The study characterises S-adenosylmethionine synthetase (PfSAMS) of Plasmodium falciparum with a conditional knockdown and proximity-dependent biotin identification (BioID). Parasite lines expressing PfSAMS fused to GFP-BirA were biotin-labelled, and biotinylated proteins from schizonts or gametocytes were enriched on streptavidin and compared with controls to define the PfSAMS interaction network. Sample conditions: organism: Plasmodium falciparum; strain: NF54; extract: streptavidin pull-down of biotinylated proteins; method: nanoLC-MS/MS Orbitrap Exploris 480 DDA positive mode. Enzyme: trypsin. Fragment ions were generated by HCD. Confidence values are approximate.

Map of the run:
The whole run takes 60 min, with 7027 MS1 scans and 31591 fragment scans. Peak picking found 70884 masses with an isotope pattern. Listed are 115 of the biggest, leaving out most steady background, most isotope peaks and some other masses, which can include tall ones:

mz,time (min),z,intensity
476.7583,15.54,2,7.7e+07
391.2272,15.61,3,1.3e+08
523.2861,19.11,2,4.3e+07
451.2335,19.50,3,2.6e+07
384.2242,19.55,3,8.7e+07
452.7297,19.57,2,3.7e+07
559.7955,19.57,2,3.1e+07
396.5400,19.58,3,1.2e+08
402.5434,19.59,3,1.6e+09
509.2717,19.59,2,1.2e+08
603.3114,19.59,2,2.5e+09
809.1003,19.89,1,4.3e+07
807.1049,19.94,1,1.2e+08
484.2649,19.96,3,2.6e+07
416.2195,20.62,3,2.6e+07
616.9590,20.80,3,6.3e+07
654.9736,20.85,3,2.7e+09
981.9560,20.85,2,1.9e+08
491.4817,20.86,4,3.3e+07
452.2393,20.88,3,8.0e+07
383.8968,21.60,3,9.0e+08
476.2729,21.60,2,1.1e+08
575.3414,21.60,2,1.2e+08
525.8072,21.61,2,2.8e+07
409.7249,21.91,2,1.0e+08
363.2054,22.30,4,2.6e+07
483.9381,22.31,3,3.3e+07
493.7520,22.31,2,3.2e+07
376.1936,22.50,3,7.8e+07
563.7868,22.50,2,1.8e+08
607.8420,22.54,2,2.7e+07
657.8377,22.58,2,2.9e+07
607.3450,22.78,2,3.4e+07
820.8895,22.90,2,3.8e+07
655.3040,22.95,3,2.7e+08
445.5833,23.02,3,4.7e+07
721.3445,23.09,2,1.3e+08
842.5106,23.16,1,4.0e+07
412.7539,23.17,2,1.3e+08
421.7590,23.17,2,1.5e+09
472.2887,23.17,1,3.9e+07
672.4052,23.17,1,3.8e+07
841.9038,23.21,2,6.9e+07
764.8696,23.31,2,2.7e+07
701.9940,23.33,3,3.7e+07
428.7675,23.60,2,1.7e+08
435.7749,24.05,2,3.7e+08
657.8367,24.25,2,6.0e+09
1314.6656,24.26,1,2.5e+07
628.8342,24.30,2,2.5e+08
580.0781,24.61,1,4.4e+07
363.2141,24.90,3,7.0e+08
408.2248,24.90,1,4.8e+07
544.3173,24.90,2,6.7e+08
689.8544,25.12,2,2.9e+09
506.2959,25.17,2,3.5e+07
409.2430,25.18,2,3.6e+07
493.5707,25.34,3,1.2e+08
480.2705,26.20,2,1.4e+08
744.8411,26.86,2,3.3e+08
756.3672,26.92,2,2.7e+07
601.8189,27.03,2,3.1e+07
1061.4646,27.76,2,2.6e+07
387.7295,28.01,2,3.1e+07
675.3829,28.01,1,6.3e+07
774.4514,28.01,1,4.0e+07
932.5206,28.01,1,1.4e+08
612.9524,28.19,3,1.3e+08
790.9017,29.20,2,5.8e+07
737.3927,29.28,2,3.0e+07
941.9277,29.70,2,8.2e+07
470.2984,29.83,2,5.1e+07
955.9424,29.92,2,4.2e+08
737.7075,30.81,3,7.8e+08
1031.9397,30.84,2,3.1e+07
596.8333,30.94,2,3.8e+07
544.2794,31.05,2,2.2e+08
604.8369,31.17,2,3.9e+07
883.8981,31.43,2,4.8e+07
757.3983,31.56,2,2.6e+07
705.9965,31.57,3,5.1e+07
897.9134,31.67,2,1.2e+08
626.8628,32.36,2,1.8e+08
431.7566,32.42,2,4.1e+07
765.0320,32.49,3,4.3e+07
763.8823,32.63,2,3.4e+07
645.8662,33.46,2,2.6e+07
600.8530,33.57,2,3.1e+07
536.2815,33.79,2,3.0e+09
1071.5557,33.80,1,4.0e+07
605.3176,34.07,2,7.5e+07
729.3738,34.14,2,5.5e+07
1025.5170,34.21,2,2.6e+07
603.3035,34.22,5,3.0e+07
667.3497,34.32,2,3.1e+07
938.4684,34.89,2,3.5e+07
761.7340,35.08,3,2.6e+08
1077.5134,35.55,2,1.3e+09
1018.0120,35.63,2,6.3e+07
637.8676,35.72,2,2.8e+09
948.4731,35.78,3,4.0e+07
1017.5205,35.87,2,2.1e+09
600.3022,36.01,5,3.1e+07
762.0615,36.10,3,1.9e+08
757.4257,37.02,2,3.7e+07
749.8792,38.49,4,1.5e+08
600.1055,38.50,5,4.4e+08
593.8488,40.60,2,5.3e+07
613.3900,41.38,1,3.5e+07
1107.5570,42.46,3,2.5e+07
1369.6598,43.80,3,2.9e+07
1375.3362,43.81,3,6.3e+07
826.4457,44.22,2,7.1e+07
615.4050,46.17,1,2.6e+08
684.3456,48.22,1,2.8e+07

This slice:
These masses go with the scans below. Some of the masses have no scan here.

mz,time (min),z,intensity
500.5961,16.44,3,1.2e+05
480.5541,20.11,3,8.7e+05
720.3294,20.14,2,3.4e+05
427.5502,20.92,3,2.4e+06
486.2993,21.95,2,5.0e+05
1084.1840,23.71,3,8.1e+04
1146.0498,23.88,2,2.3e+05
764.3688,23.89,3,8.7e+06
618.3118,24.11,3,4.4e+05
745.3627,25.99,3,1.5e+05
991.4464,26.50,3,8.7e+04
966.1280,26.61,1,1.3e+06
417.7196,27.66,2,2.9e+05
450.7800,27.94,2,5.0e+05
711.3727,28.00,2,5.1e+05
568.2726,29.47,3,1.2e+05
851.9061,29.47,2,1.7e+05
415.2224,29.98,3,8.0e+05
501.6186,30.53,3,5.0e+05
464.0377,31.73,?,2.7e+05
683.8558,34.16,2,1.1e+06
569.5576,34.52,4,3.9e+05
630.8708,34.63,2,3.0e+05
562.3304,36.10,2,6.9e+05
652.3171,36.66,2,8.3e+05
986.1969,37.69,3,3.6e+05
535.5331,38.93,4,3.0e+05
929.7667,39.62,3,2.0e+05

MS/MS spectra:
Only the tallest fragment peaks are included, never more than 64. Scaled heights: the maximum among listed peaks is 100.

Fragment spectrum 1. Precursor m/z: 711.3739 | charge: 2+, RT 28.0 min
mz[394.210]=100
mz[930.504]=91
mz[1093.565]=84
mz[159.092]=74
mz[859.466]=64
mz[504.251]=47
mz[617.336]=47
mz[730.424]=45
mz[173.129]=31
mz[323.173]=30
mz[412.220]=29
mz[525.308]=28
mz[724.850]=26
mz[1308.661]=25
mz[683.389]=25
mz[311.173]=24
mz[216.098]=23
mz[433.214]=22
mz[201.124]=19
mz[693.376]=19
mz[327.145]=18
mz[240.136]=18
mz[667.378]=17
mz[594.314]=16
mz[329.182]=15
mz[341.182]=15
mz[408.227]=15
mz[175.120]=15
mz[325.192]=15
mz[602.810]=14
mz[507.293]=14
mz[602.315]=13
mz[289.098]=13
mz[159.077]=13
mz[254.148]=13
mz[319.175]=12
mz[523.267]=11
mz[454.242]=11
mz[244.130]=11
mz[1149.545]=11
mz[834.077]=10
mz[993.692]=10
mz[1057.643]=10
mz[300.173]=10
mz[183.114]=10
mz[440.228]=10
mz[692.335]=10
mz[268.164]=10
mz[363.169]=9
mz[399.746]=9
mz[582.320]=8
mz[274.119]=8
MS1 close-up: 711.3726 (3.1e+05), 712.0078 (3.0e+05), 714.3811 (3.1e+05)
Hits: {"ISQYAELLANSGR": 0.99}
Peak assignments:
173.13: a_2
175.12: y_1
183.11: b_2-H2O
201.12: b_2
216.10: internal SQ
311.17: b_3-H2O
319.18: y_3
329.18: b_3
363.17: internal QYA
433.21: y_4
504.25: y_5
602.32: y_11-H2O^2
602.81: y_11-NH3^2
617.34: y_6
692.34: b_6
730.42: y_7
859.47: y_8
930.50: y_9
1093.57: y_10
1308.66: y_12

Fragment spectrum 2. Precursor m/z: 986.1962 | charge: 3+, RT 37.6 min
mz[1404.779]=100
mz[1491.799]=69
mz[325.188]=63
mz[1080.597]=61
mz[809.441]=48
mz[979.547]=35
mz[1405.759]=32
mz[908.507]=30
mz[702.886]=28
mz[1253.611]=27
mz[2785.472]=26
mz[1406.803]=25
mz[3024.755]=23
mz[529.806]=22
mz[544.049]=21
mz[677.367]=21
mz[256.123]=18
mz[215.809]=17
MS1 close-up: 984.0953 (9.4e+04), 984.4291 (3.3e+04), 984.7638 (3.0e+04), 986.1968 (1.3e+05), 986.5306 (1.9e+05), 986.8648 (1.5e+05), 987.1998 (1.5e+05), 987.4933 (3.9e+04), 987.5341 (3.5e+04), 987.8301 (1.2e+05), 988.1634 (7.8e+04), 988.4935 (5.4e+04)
Hits: {"SDQPVQQLKDNIVSPGGITAVGLYSLEK": 0.90}
Peak assignments:
325.19: internal QPV
702.89: y_14^2
809.44: y_7
908.51: y_8
979.55: y_9
1080.60: y_10
1253.61: b_11
1404.78: y_14
1491.80: y_15

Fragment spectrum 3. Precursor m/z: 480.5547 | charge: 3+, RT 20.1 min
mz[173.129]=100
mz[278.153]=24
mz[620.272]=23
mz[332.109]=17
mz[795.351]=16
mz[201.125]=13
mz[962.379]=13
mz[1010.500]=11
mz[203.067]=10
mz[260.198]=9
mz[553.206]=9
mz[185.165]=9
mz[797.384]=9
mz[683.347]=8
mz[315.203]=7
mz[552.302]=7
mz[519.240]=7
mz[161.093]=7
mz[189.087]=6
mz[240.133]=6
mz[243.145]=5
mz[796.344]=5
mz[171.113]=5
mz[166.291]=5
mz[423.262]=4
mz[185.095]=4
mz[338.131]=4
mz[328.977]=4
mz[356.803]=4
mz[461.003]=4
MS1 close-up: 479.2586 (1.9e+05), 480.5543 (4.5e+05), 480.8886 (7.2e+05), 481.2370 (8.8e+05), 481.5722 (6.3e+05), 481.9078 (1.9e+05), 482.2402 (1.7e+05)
Hits: {"SLSDEINKC(cam)DMK": 0.90}
Peak assignments:
173.13: a_2
201.13: b_2
203.07: internal SD
243.15: internal NK
278.15: y_2
332.11: internal SDE
519.24: y_8^2
553.21: y_4
620.27: y_10^2
795.35: y_6
Probable second peptide in the scan: STDKNVNMEYIK (3+, m/z 481.24): b_2 189.09, y_2 260.20, y_3 423.26, y_4 552.30, y_5 683.35, y_6 797.38, y_8 1010.50

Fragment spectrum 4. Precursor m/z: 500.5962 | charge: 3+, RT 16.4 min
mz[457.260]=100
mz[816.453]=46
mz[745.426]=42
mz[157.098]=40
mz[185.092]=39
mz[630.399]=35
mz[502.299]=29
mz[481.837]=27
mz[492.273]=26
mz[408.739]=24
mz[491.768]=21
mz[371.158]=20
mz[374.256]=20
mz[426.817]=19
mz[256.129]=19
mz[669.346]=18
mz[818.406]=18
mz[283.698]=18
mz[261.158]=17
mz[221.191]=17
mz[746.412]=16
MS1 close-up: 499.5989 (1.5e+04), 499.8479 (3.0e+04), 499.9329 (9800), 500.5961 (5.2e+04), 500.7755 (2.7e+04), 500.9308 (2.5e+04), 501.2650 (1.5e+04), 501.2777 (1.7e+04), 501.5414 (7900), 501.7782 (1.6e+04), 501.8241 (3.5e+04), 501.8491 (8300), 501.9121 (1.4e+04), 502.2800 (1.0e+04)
Hits: no peptide assigned

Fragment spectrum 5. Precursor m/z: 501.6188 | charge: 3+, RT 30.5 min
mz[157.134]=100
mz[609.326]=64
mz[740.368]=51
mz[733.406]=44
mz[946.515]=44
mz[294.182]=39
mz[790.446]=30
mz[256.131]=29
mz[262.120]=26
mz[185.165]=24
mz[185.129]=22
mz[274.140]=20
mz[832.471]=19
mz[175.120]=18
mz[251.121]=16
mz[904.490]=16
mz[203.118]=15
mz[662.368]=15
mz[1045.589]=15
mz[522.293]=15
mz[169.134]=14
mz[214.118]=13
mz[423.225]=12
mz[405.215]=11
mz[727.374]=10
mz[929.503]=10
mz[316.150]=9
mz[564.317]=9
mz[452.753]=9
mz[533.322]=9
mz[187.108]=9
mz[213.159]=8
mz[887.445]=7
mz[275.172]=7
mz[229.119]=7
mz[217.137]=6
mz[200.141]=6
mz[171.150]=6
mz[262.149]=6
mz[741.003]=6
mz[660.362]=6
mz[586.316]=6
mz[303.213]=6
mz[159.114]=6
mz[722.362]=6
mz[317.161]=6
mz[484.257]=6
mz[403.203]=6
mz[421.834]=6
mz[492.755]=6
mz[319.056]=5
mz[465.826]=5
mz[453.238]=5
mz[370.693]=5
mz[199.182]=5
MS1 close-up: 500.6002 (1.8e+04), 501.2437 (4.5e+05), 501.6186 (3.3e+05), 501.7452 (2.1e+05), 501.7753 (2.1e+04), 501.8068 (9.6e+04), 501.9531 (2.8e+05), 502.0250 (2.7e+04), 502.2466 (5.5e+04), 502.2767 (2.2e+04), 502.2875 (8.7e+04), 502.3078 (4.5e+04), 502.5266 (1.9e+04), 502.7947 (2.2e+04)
Hits: {"AISSVVNVAEMVKR": 0.99}
Peak assignments:
157.13: a_2
175.12: y_1
185.13: b_2
256.13: internal SSV-H2O
274.14: internal SSV
303.21: y_2
533.32: y_4
564.32: y_10-NH3^2
662.37: y_5
733.41: y_6
832.47: y_7
929.50: y_8-NH3
946.52: y_8
1045.59: y_9
Probable second peptide in the scan: GGFMSVEFK (2+, m/z 501.24): b_3 262.12, y_2 294.18, y_3 423.23, y_4 522.29, y_5 609.33, y_6 740.37

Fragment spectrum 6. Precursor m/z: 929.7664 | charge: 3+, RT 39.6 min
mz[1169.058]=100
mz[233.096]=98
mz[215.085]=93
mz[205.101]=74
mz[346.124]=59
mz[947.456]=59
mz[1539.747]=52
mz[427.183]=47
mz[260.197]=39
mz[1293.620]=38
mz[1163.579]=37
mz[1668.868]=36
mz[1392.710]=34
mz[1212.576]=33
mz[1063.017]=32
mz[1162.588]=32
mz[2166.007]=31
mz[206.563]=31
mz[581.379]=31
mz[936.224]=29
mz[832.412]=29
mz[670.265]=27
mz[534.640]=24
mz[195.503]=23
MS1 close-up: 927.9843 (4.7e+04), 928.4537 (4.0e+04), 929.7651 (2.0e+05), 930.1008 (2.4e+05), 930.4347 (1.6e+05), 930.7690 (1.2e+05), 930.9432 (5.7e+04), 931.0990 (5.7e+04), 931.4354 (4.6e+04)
Hits: {"MTMSPDVDLEEFVMSKDELSGADIK": 0.90}
Peak assignments:
205.10: a_2
215.09: b_2-H2O
233.10: b_2
260.20: y_2
346.12: b_3-H2O
427.18: internal PDVD
947.46: y_9
1063.02: y_19^2
1162.59: y_11
1169.06: y_21^2
1212.58: y_22^2
1293.62: y_12
1392.71: y_13
1539.75: y_14

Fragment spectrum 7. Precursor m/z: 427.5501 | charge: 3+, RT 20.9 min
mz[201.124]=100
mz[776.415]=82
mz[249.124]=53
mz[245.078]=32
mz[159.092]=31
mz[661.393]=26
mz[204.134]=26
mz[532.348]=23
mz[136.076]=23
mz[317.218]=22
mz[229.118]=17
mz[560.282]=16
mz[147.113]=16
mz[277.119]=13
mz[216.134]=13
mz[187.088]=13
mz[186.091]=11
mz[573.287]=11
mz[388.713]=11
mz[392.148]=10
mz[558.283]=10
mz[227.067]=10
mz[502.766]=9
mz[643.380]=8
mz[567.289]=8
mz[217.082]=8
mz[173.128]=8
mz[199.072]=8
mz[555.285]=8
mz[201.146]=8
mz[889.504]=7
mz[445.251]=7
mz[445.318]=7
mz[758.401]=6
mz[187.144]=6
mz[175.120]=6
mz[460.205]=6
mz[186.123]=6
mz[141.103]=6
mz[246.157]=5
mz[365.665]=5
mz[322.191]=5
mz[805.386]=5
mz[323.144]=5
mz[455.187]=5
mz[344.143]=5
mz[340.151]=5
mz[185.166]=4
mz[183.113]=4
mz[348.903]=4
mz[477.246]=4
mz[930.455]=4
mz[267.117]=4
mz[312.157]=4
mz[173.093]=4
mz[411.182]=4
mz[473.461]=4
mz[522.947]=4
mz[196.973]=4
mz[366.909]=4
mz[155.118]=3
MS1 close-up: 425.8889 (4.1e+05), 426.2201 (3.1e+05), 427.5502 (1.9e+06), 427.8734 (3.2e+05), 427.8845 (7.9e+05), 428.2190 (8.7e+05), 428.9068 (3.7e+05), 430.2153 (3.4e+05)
Hits: {"FEDIDESKLGK": 0.99}
Peak assignments:
147.11: y_1
186.12: y_2-H2O
199.07: internal ES-H2O
201.12: internal DI-CO
204.13: y_2
216.13: internal SK
217.08: internal ES
227.07: internal ED-H2O
229.12: internal DI
245.08: internal ED
249.12: a_2
277.12: b_2
317.22: y_3
322.19: y_6-H2O^2
344.14: internal DID
388.71: y_7^2
392.15: b_3
445.25: y_8^2
445.32: y_4
460.21: internal DESK
502.77: y_9^2
532.35: y_5
558.28: y_10-H2O^2
567.29: y_10^2
643.38: y_6-H2O
661.39: y_6
758.40: y_7-H2O
776.42: y_7
889.50: y_8

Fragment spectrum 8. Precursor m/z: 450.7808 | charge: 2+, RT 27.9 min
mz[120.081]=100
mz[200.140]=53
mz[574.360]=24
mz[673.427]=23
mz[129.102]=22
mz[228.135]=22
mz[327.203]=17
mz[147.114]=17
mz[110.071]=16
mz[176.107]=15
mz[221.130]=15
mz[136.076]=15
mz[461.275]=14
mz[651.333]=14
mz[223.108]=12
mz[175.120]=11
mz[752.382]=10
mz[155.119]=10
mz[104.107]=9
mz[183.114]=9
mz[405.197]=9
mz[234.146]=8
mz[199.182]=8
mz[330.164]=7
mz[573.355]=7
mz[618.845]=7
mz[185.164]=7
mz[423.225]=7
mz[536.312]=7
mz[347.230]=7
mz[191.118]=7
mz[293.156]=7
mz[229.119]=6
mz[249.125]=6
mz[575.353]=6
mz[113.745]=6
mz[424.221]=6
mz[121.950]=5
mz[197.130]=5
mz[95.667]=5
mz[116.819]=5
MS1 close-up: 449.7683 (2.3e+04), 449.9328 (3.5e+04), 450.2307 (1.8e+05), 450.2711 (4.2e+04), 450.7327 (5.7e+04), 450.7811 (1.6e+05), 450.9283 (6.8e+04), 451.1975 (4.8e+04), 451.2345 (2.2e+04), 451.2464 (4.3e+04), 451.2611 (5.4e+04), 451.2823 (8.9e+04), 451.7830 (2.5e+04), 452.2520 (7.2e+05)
Hits: {"NLVINLSK": 0.50, "NIVLNLSK": 0.50}
The I/L forms fit the peaks equally well.
Peak assignments (first sequence):
129.10: y_1-H2O
147.11: y_1
200.14: a_2
228.14: b_2
234.15: y_2
327.20: b_3
347.23: y_3
461.28: y_4
574.36: y_5
673.43: y_6

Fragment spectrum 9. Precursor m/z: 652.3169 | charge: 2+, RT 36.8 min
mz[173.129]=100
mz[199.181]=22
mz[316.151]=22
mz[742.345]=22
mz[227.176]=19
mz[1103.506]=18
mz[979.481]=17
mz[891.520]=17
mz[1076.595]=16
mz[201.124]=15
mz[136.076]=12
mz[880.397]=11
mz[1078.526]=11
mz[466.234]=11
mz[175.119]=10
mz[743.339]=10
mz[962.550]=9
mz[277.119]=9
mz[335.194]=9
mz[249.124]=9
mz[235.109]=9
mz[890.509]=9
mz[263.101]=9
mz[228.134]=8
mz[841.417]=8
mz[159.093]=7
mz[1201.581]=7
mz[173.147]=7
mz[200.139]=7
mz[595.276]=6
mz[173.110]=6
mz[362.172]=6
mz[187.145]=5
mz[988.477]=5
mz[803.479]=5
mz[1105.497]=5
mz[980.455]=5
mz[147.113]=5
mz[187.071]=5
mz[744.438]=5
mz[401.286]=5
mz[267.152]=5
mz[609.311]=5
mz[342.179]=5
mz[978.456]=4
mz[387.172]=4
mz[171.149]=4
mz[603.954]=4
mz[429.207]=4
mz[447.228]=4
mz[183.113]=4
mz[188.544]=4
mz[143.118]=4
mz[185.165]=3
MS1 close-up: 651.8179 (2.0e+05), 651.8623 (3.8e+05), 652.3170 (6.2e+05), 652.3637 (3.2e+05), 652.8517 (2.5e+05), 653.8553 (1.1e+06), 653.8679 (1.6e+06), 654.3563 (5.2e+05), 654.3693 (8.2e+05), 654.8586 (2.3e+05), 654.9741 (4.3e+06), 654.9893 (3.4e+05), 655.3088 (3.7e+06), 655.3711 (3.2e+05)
Hits: {"SIDFVFEMTSK": 0.99}
Peak assignments:
147.11: y_1
173.13: a_2
183.11: b_2-H2O
201.12: b_2
235.11: internal DF-CO
249.12: internal FE-CO
263.10: internal DF
277.12: internal FE
316.15: b_3
335.19: y_3
362.17: internal DFV
466.23: y_4
595.28: y_5
742.35: y_6
841.42: y_7
988.48: y_8
1103.51: y_9

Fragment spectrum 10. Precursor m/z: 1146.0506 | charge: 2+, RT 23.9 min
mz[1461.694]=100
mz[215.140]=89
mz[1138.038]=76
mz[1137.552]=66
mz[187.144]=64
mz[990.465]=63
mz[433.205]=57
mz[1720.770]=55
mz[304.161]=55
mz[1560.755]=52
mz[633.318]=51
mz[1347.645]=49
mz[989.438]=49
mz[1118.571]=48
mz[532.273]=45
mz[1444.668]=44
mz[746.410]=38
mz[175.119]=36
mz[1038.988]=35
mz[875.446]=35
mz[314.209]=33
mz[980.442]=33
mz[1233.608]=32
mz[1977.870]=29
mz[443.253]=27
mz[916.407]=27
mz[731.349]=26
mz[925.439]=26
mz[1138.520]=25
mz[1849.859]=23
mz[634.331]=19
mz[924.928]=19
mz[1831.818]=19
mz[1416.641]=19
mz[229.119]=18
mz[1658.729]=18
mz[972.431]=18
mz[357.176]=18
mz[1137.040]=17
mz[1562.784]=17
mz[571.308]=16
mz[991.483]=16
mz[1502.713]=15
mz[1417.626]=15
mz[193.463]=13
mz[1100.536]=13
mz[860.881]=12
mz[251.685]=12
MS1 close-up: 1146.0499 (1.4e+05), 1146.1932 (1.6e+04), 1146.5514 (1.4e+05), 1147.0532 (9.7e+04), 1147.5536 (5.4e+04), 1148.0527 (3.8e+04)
Hits: {"TLVEQC(cam)VNNDKDELTVEER": 0.99}
Peak assignments:
175.12: y_1
187.14: a_2
215.14: b_2
229.12: internal VE
304.16: y_2
314.21: b_3
357.18: internal VEQ
433.21: y_3
443.25: b_4
532.27: y_4
571.31: b_5
633.32: y_5
731.35: b_6
746.41: y_6
860.88: y_14^2
875.45: y_7
916.41: y_15-NH3^2
924.93: y_15^2
980.44: y_16-H2O^2
989.44: y_16^2
990.47: y_8
1038.99: y_17^2
1118.57: y_9
1137.04: parent-H2O^2
1137.55: parent-NH3^2
1233.61: y_10
1347.65: y_11
1416.64: b_12
1444.67: y_12-NH3
1461.69: y_12
1560.76: y_13
1720.77: y_14
1831.82: y_15-NH3
1977.87: y_16

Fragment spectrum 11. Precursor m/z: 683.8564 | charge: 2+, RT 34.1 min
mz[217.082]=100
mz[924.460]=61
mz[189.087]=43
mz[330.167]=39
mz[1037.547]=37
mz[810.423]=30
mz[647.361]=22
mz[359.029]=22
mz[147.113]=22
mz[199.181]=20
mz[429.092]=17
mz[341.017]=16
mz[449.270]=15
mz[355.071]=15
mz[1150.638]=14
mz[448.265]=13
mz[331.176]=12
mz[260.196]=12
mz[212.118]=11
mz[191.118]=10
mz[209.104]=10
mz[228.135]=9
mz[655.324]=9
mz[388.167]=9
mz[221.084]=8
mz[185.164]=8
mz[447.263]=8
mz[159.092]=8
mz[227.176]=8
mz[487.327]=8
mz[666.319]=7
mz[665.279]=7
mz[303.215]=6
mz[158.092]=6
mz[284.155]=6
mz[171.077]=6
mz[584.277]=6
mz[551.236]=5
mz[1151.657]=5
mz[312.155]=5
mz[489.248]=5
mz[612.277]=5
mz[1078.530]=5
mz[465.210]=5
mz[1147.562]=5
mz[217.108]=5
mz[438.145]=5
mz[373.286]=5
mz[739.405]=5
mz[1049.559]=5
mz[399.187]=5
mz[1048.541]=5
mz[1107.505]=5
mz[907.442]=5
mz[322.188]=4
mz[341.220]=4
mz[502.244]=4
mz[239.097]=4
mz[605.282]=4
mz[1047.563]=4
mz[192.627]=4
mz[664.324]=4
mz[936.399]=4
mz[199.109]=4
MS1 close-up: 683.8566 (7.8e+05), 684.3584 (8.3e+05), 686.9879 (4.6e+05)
Hits: {"SELLNYC(cam)NLLK": 0.99}
Peak assignments:
147.11: y_1
189.09: a_2
199.18: internal LL-CO
217.08: b_2
227.18: internal LL
228.14: internal LN
260.20: y_2
312.16: b_3-H2O
330.17: b_3
341.22: internal LLN
373.29: y_3
388.17: internal C(cam)NL
438.15: internal NYC(cam)
487.33: y_4
647.36: y_5
810.42: y_6
907.44: y_7-NH3
924.46: y_7
1037.55: y_8
1107.51: b_9
1150.64: y_9

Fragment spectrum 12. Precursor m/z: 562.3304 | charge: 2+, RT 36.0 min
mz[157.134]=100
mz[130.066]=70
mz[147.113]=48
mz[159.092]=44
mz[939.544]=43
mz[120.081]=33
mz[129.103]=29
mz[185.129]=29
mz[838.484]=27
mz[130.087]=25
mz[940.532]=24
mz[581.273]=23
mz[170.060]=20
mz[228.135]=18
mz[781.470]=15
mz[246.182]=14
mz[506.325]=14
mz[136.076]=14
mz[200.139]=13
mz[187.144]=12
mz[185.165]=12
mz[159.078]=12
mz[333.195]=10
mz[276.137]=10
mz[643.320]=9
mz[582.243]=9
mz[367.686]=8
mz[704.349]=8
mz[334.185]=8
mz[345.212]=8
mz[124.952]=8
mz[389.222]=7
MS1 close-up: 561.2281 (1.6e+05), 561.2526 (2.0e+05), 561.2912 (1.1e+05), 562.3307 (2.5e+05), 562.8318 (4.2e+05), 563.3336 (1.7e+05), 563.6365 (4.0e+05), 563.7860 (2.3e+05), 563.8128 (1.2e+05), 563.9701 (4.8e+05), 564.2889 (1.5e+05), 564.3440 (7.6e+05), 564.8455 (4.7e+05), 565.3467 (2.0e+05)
Hits: {"ALTGFQFIVK": 0.99}
Peak assignments:
120.08: immonium F
129.10: y_1-H2O
130.09: y_1-NH3
147.11: y_1
157.13: a_2
159.08: internal TG
185.13: b_2
246.18: y_2
276.14: internal FQ
389.22: internal QFI
506.33: y_4
781.47: y_6
838.48: y_7
939.54: y_8

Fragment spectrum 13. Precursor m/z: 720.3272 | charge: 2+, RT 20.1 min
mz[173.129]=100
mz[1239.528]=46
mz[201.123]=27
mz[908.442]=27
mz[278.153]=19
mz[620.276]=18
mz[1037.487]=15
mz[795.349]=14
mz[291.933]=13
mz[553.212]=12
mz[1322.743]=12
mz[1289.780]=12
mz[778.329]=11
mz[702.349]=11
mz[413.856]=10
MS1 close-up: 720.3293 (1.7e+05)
Same neutral mass as scan 3, in a different charge state and at about the same time. Shared peaks include that scan's b_2, y_2, y_4, y_6 and y_10^2.
Hits: {"SLSDEINKC(cam)DMK": 0.90}
Peak assignments:
173.13: a_2
201.12: b_2
278.15: y_2
553.21: y_4
620.28: y_10^2
778.33: y_6-NH3
795.35: y_6
908.44: y_7
1037.49: y_8
1239.53: y_10

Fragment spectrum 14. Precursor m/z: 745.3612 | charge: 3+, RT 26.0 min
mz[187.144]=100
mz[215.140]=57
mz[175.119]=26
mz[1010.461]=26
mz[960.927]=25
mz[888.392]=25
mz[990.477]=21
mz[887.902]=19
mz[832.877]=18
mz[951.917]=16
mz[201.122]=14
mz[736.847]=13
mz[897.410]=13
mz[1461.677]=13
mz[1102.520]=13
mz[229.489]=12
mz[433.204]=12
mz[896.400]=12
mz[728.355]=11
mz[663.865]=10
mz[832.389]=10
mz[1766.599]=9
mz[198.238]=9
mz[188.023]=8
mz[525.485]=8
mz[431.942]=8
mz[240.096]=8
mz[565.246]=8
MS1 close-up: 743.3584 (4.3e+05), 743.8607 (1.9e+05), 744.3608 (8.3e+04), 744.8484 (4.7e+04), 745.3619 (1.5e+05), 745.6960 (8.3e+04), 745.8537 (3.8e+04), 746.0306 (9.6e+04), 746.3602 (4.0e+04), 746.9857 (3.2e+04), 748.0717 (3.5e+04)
Compared with scan 10, this peptide measures about 57.02 Da lighter. Recurring here: that scan's b_2, y_1, y_3, y_8 and y_12. Moved by the same mass, divided by the ion's charge: that scan's y_15^2 to 896.40, y_16^2 to 960.93, y_17^2 to 1010.46.
Hits: {"TLVEQCVNNDKDELTVEER": 0.90}
Peak assignments:
175.12: y_1
187.14: a_2
201.12: internal TV
215.14: b_2
433.20: y_3
832.39: y_14^2
887.90: y_15-NH3^2
896.40: y_15^2
951.92: y_16-H2O^2
960.93: y_16^2
990.48: y_8
1010.46: y_17^2
1461.68: y_12

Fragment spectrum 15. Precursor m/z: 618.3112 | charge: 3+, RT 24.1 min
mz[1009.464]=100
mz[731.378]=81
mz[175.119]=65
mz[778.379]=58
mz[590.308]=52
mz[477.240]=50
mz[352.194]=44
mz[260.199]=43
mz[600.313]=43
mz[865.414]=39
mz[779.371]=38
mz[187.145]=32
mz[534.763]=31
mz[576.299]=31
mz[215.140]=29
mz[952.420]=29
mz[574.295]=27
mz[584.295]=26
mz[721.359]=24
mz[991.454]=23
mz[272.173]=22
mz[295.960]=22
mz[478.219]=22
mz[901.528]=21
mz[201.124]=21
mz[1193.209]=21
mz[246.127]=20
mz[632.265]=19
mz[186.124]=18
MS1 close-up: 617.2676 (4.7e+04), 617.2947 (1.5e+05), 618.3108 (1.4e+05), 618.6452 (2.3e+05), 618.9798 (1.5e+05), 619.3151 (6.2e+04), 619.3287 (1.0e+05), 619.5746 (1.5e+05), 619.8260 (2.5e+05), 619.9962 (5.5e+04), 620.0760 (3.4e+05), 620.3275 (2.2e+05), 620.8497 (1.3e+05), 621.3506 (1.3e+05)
Hits: {"LTDKC(cam)IIGSSGMQSDIK": 0.99}
Peak assignments:
187.15: a_2
215.14: b_2
260.20: y_2
721.36: y_6
731.38: b_6
778.38: y_7
865.41: y_8
991.45: y_10-H2O
1009.46: y_10

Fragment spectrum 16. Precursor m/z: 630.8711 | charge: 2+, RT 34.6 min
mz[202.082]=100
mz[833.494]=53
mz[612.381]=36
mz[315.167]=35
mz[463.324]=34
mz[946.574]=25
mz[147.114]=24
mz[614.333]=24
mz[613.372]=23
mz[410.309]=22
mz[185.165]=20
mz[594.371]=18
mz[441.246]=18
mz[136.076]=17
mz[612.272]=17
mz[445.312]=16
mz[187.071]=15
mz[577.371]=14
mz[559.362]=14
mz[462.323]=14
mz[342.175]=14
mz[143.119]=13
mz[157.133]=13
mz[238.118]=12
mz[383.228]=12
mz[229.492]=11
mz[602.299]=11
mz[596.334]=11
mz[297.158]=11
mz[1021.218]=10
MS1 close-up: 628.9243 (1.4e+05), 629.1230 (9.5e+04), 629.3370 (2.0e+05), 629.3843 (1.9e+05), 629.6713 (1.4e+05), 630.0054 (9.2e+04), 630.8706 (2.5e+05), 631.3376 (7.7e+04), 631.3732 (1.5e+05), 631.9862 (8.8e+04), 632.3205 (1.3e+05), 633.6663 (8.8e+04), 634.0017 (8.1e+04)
Hits: {"SNLIVNNIVFK": 0.80, "anything else": 0.20}
Peak assignments:
147.11: y_1
202.08: b_2
297.16: b_3-H2O
315.17: b_3
342.18: internal NNI
441.25: internal IVNN
833.49: y_7
946.57: y_8

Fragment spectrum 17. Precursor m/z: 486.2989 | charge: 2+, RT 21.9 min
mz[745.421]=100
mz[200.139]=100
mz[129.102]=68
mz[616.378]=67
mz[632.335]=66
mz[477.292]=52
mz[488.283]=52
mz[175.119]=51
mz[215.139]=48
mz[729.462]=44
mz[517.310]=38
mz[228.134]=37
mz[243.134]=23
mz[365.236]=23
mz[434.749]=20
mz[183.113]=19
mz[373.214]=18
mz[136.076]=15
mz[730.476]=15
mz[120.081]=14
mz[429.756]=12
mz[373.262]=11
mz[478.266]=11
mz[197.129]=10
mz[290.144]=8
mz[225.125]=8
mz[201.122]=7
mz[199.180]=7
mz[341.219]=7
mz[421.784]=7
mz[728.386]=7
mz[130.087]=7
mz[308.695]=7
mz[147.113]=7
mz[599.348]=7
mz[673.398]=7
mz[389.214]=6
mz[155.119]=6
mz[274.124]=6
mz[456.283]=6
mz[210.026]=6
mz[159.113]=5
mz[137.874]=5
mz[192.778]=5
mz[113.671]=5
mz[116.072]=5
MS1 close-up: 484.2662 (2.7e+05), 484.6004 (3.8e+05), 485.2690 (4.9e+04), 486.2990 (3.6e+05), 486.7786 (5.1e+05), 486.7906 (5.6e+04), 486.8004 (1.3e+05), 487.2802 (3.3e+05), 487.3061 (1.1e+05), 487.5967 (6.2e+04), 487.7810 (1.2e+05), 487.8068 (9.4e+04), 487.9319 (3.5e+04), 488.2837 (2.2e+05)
Hits: {"ELIKDVVR": 0.90, "ELIKQNVK": 0.10}
The evidence is split between these peptides.
Peak assignments (first sequence):
175.12: y_1
215.14: a_2
225.13: b_2-H2O
243.13: b_2
308.70: y_5^2
365.24: y_6^2
373.26: y_3
421.78: y_7^2
456.28: internal IKDV
477.29: parent-H2O^2
488.28: y_4
599.35: b_5
616.38: y_5
729.46: y_6
Probable second peptide in the scan: NLLDKVDR (2+, m/z 486.78): b_2 228.13, b_3 341.22, y_3 389.21, y_4 517.31, y_5 632.34, y_6 745.42

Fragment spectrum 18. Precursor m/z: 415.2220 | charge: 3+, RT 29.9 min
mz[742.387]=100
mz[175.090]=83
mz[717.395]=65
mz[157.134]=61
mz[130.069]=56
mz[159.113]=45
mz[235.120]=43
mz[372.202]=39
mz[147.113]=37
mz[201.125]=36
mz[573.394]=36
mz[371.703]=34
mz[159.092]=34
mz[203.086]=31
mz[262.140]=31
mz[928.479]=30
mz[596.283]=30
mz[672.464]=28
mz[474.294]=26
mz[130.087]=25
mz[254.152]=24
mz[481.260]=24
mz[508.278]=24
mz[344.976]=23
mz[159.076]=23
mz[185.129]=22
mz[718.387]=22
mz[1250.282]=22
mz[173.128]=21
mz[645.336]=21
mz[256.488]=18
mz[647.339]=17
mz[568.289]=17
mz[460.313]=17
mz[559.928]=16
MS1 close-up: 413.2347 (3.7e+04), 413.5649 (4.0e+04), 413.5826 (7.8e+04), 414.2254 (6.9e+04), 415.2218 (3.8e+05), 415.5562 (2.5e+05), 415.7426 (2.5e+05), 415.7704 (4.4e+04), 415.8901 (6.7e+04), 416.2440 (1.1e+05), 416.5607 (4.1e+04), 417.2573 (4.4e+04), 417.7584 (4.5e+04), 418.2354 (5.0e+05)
Hits: {"MALSVPHFVDK": 0.99}
Peak assignments:
130.09: y_1-NH3
147.11: y_1
175.09: a_2
203.09: b_2
262.14: y_2
371.70: y_6^2
481.26: internal VPHF
508.28: y_4
596.28: internal PHFVD
645.34: y_5
742.39: y_6
928.48: y_8

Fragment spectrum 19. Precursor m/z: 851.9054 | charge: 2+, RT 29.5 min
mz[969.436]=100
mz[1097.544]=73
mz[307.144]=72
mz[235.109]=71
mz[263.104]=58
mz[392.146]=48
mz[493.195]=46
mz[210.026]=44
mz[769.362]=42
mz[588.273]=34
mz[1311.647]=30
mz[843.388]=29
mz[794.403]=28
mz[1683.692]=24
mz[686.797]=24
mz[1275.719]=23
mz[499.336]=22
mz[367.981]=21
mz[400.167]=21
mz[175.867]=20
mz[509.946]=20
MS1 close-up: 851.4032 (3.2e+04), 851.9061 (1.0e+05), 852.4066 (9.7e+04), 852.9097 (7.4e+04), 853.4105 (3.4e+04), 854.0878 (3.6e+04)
Hits: {"DFETLKAEYEGLC(cam)K": 0.99}
Peak assignments:
235.11: a_2
263.10: b_2
307.14: y_2
392.15: b_3
493.20: b_4
588.27: b_5-H2O
769.36: y_6
794.40: y_13^2
843.39: parent-NH3^2
969.44: y_8
1097.54: y_9

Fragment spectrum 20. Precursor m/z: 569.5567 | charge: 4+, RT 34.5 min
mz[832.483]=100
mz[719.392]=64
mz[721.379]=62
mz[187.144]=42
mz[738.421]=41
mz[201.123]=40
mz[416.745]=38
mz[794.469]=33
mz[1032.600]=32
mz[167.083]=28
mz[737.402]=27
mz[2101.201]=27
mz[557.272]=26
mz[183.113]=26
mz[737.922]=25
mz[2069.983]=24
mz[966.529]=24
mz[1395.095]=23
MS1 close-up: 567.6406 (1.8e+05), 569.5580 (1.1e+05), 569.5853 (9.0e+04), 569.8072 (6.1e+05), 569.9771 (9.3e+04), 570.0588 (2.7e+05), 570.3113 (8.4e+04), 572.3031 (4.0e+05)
Hits: {"IDDTNEIKNLSSILDKESLK": 0.90}
Peak assignments:
201.12: a_2
416.75: y_7^2
719.39: y_6
721.38: y_19^3
737.92: y_13^2
738.42: y_13^2 M+1
794.47: y_14^2
832.48: y_7
966.53: y_17^2
1032.60: y_9

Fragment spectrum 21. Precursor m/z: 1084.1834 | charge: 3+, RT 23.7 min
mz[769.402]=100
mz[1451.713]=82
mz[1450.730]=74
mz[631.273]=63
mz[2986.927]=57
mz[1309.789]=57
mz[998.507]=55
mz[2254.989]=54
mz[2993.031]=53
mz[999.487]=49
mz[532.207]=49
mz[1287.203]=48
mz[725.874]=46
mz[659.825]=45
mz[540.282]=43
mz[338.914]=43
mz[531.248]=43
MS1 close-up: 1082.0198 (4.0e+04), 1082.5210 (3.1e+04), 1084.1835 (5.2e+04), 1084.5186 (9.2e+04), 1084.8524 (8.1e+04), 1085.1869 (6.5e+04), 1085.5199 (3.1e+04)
Hits: {"SNDTNVSPNQINDTNVSPNQINDTTVSPHK": 0.60, "anything else": 0.40}
Peak assignments:
532.21: b_5
631.27: b_6
725.87: y_13^2
769.40: y_14^2
998.51: y_9
1450.73: y_13

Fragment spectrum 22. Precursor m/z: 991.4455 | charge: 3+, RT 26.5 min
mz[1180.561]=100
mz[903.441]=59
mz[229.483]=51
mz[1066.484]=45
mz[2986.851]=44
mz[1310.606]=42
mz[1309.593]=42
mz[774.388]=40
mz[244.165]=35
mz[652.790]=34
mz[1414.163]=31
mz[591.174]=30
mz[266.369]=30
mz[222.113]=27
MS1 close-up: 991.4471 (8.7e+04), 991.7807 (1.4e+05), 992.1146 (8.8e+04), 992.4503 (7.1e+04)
Hits: {"NTTQTGNKDTNEMDLENYEDTLNSPK": 0.90}
Peak assignments:
244.17: y_2
652.79: b_12^2
774.39: y_7
903.44: y_8
1180.56: y_10
1309.59: y_11
1310.61: y_11 M+1

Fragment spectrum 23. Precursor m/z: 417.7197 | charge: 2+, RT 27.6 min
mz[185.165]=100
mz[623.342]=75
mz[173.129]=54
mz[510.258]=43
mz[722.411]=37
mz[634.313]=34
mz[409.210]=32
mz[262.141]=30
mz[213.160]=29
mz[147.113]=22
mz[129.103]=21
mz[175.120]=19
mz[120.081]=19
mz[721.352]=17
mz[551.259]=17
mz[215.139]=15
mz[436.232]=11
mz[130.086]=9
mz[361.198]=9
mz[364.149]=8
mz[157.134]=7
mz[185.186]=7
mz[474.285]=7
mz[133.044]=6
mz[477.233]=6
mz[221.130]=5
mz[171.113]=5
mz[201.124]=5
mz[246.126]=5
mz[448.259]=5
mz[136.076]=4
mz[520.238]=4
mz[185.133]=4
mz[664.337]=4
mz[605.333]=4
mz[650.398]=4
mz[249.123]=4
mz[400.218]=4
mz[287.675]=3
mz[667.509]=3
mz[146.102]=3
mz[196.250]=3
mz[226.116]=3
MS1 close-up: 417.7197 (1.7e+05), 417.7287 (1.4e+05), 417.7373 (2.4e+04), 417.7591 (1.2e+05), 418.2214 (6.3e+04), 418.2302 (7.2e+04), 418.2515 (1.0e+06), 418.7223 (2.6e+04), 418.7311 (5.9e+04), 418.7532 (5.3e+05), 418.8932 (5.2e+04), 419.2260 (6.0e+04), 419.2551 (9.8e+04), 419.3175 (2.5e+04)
Hits: unidentified

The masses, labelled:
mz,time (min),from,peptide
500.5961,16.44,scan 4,unlabelled
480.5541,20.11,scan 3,SLSDEINKC(cam)DMK
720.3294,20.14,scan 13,SLSDEINKC(cam)DMK
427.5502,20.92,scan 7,FEDIDESKLGK
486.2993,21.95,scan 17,ELIKDVVR
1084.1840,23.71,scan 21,SNDTNVSPNQINDTNVSPNQINDTTVSPHK (uncertain)
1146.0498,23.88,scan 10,TLVEQC(cam)VNNDKDELTVEER
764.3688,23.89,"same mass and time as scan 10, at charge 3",TLVEQC(cam)VNNDKDELTVEER
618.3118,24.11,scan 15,LTDKC(cam)IIGSSGMQSDIK
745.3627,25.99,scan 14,TLVEQCVNNDKDELTVEER
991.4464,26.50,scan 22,NTTQTGNKDTNEMDLENYEDTLNSPK
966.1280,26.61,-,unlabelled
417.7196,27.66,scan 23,unlabelled
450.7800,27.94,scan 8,NLVINLSK (I or L uncertain)
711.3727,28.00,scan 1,ISQYAELLANSGR
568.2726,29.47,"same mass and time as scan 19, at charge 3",DFETLKAEYEGLC(cam)K
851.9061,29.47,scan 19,DFETLKAEYEGLC(cam)K
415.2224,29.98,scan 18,MALSVPHFVDK
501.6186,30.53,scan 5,AISSVVNVAEMVKR
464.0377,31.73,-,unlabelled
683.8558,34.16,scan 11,SELLNYC(cam)NLLK
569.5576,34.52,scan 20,IDDTNEIKNLSSILDKESLK
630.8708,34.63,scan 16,SNLIVNNIVFK (uncertain)
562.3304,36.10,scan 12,ALTGFQFIVK
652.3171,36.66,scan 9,SIDFVFEMTSK
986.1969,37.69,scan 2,SDQPVQQLKDNIVSPGGITAVGLYSLEK
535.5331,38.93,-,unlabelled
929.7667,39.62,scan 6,MTMSPDVDLEEFVMSKDELSGADIK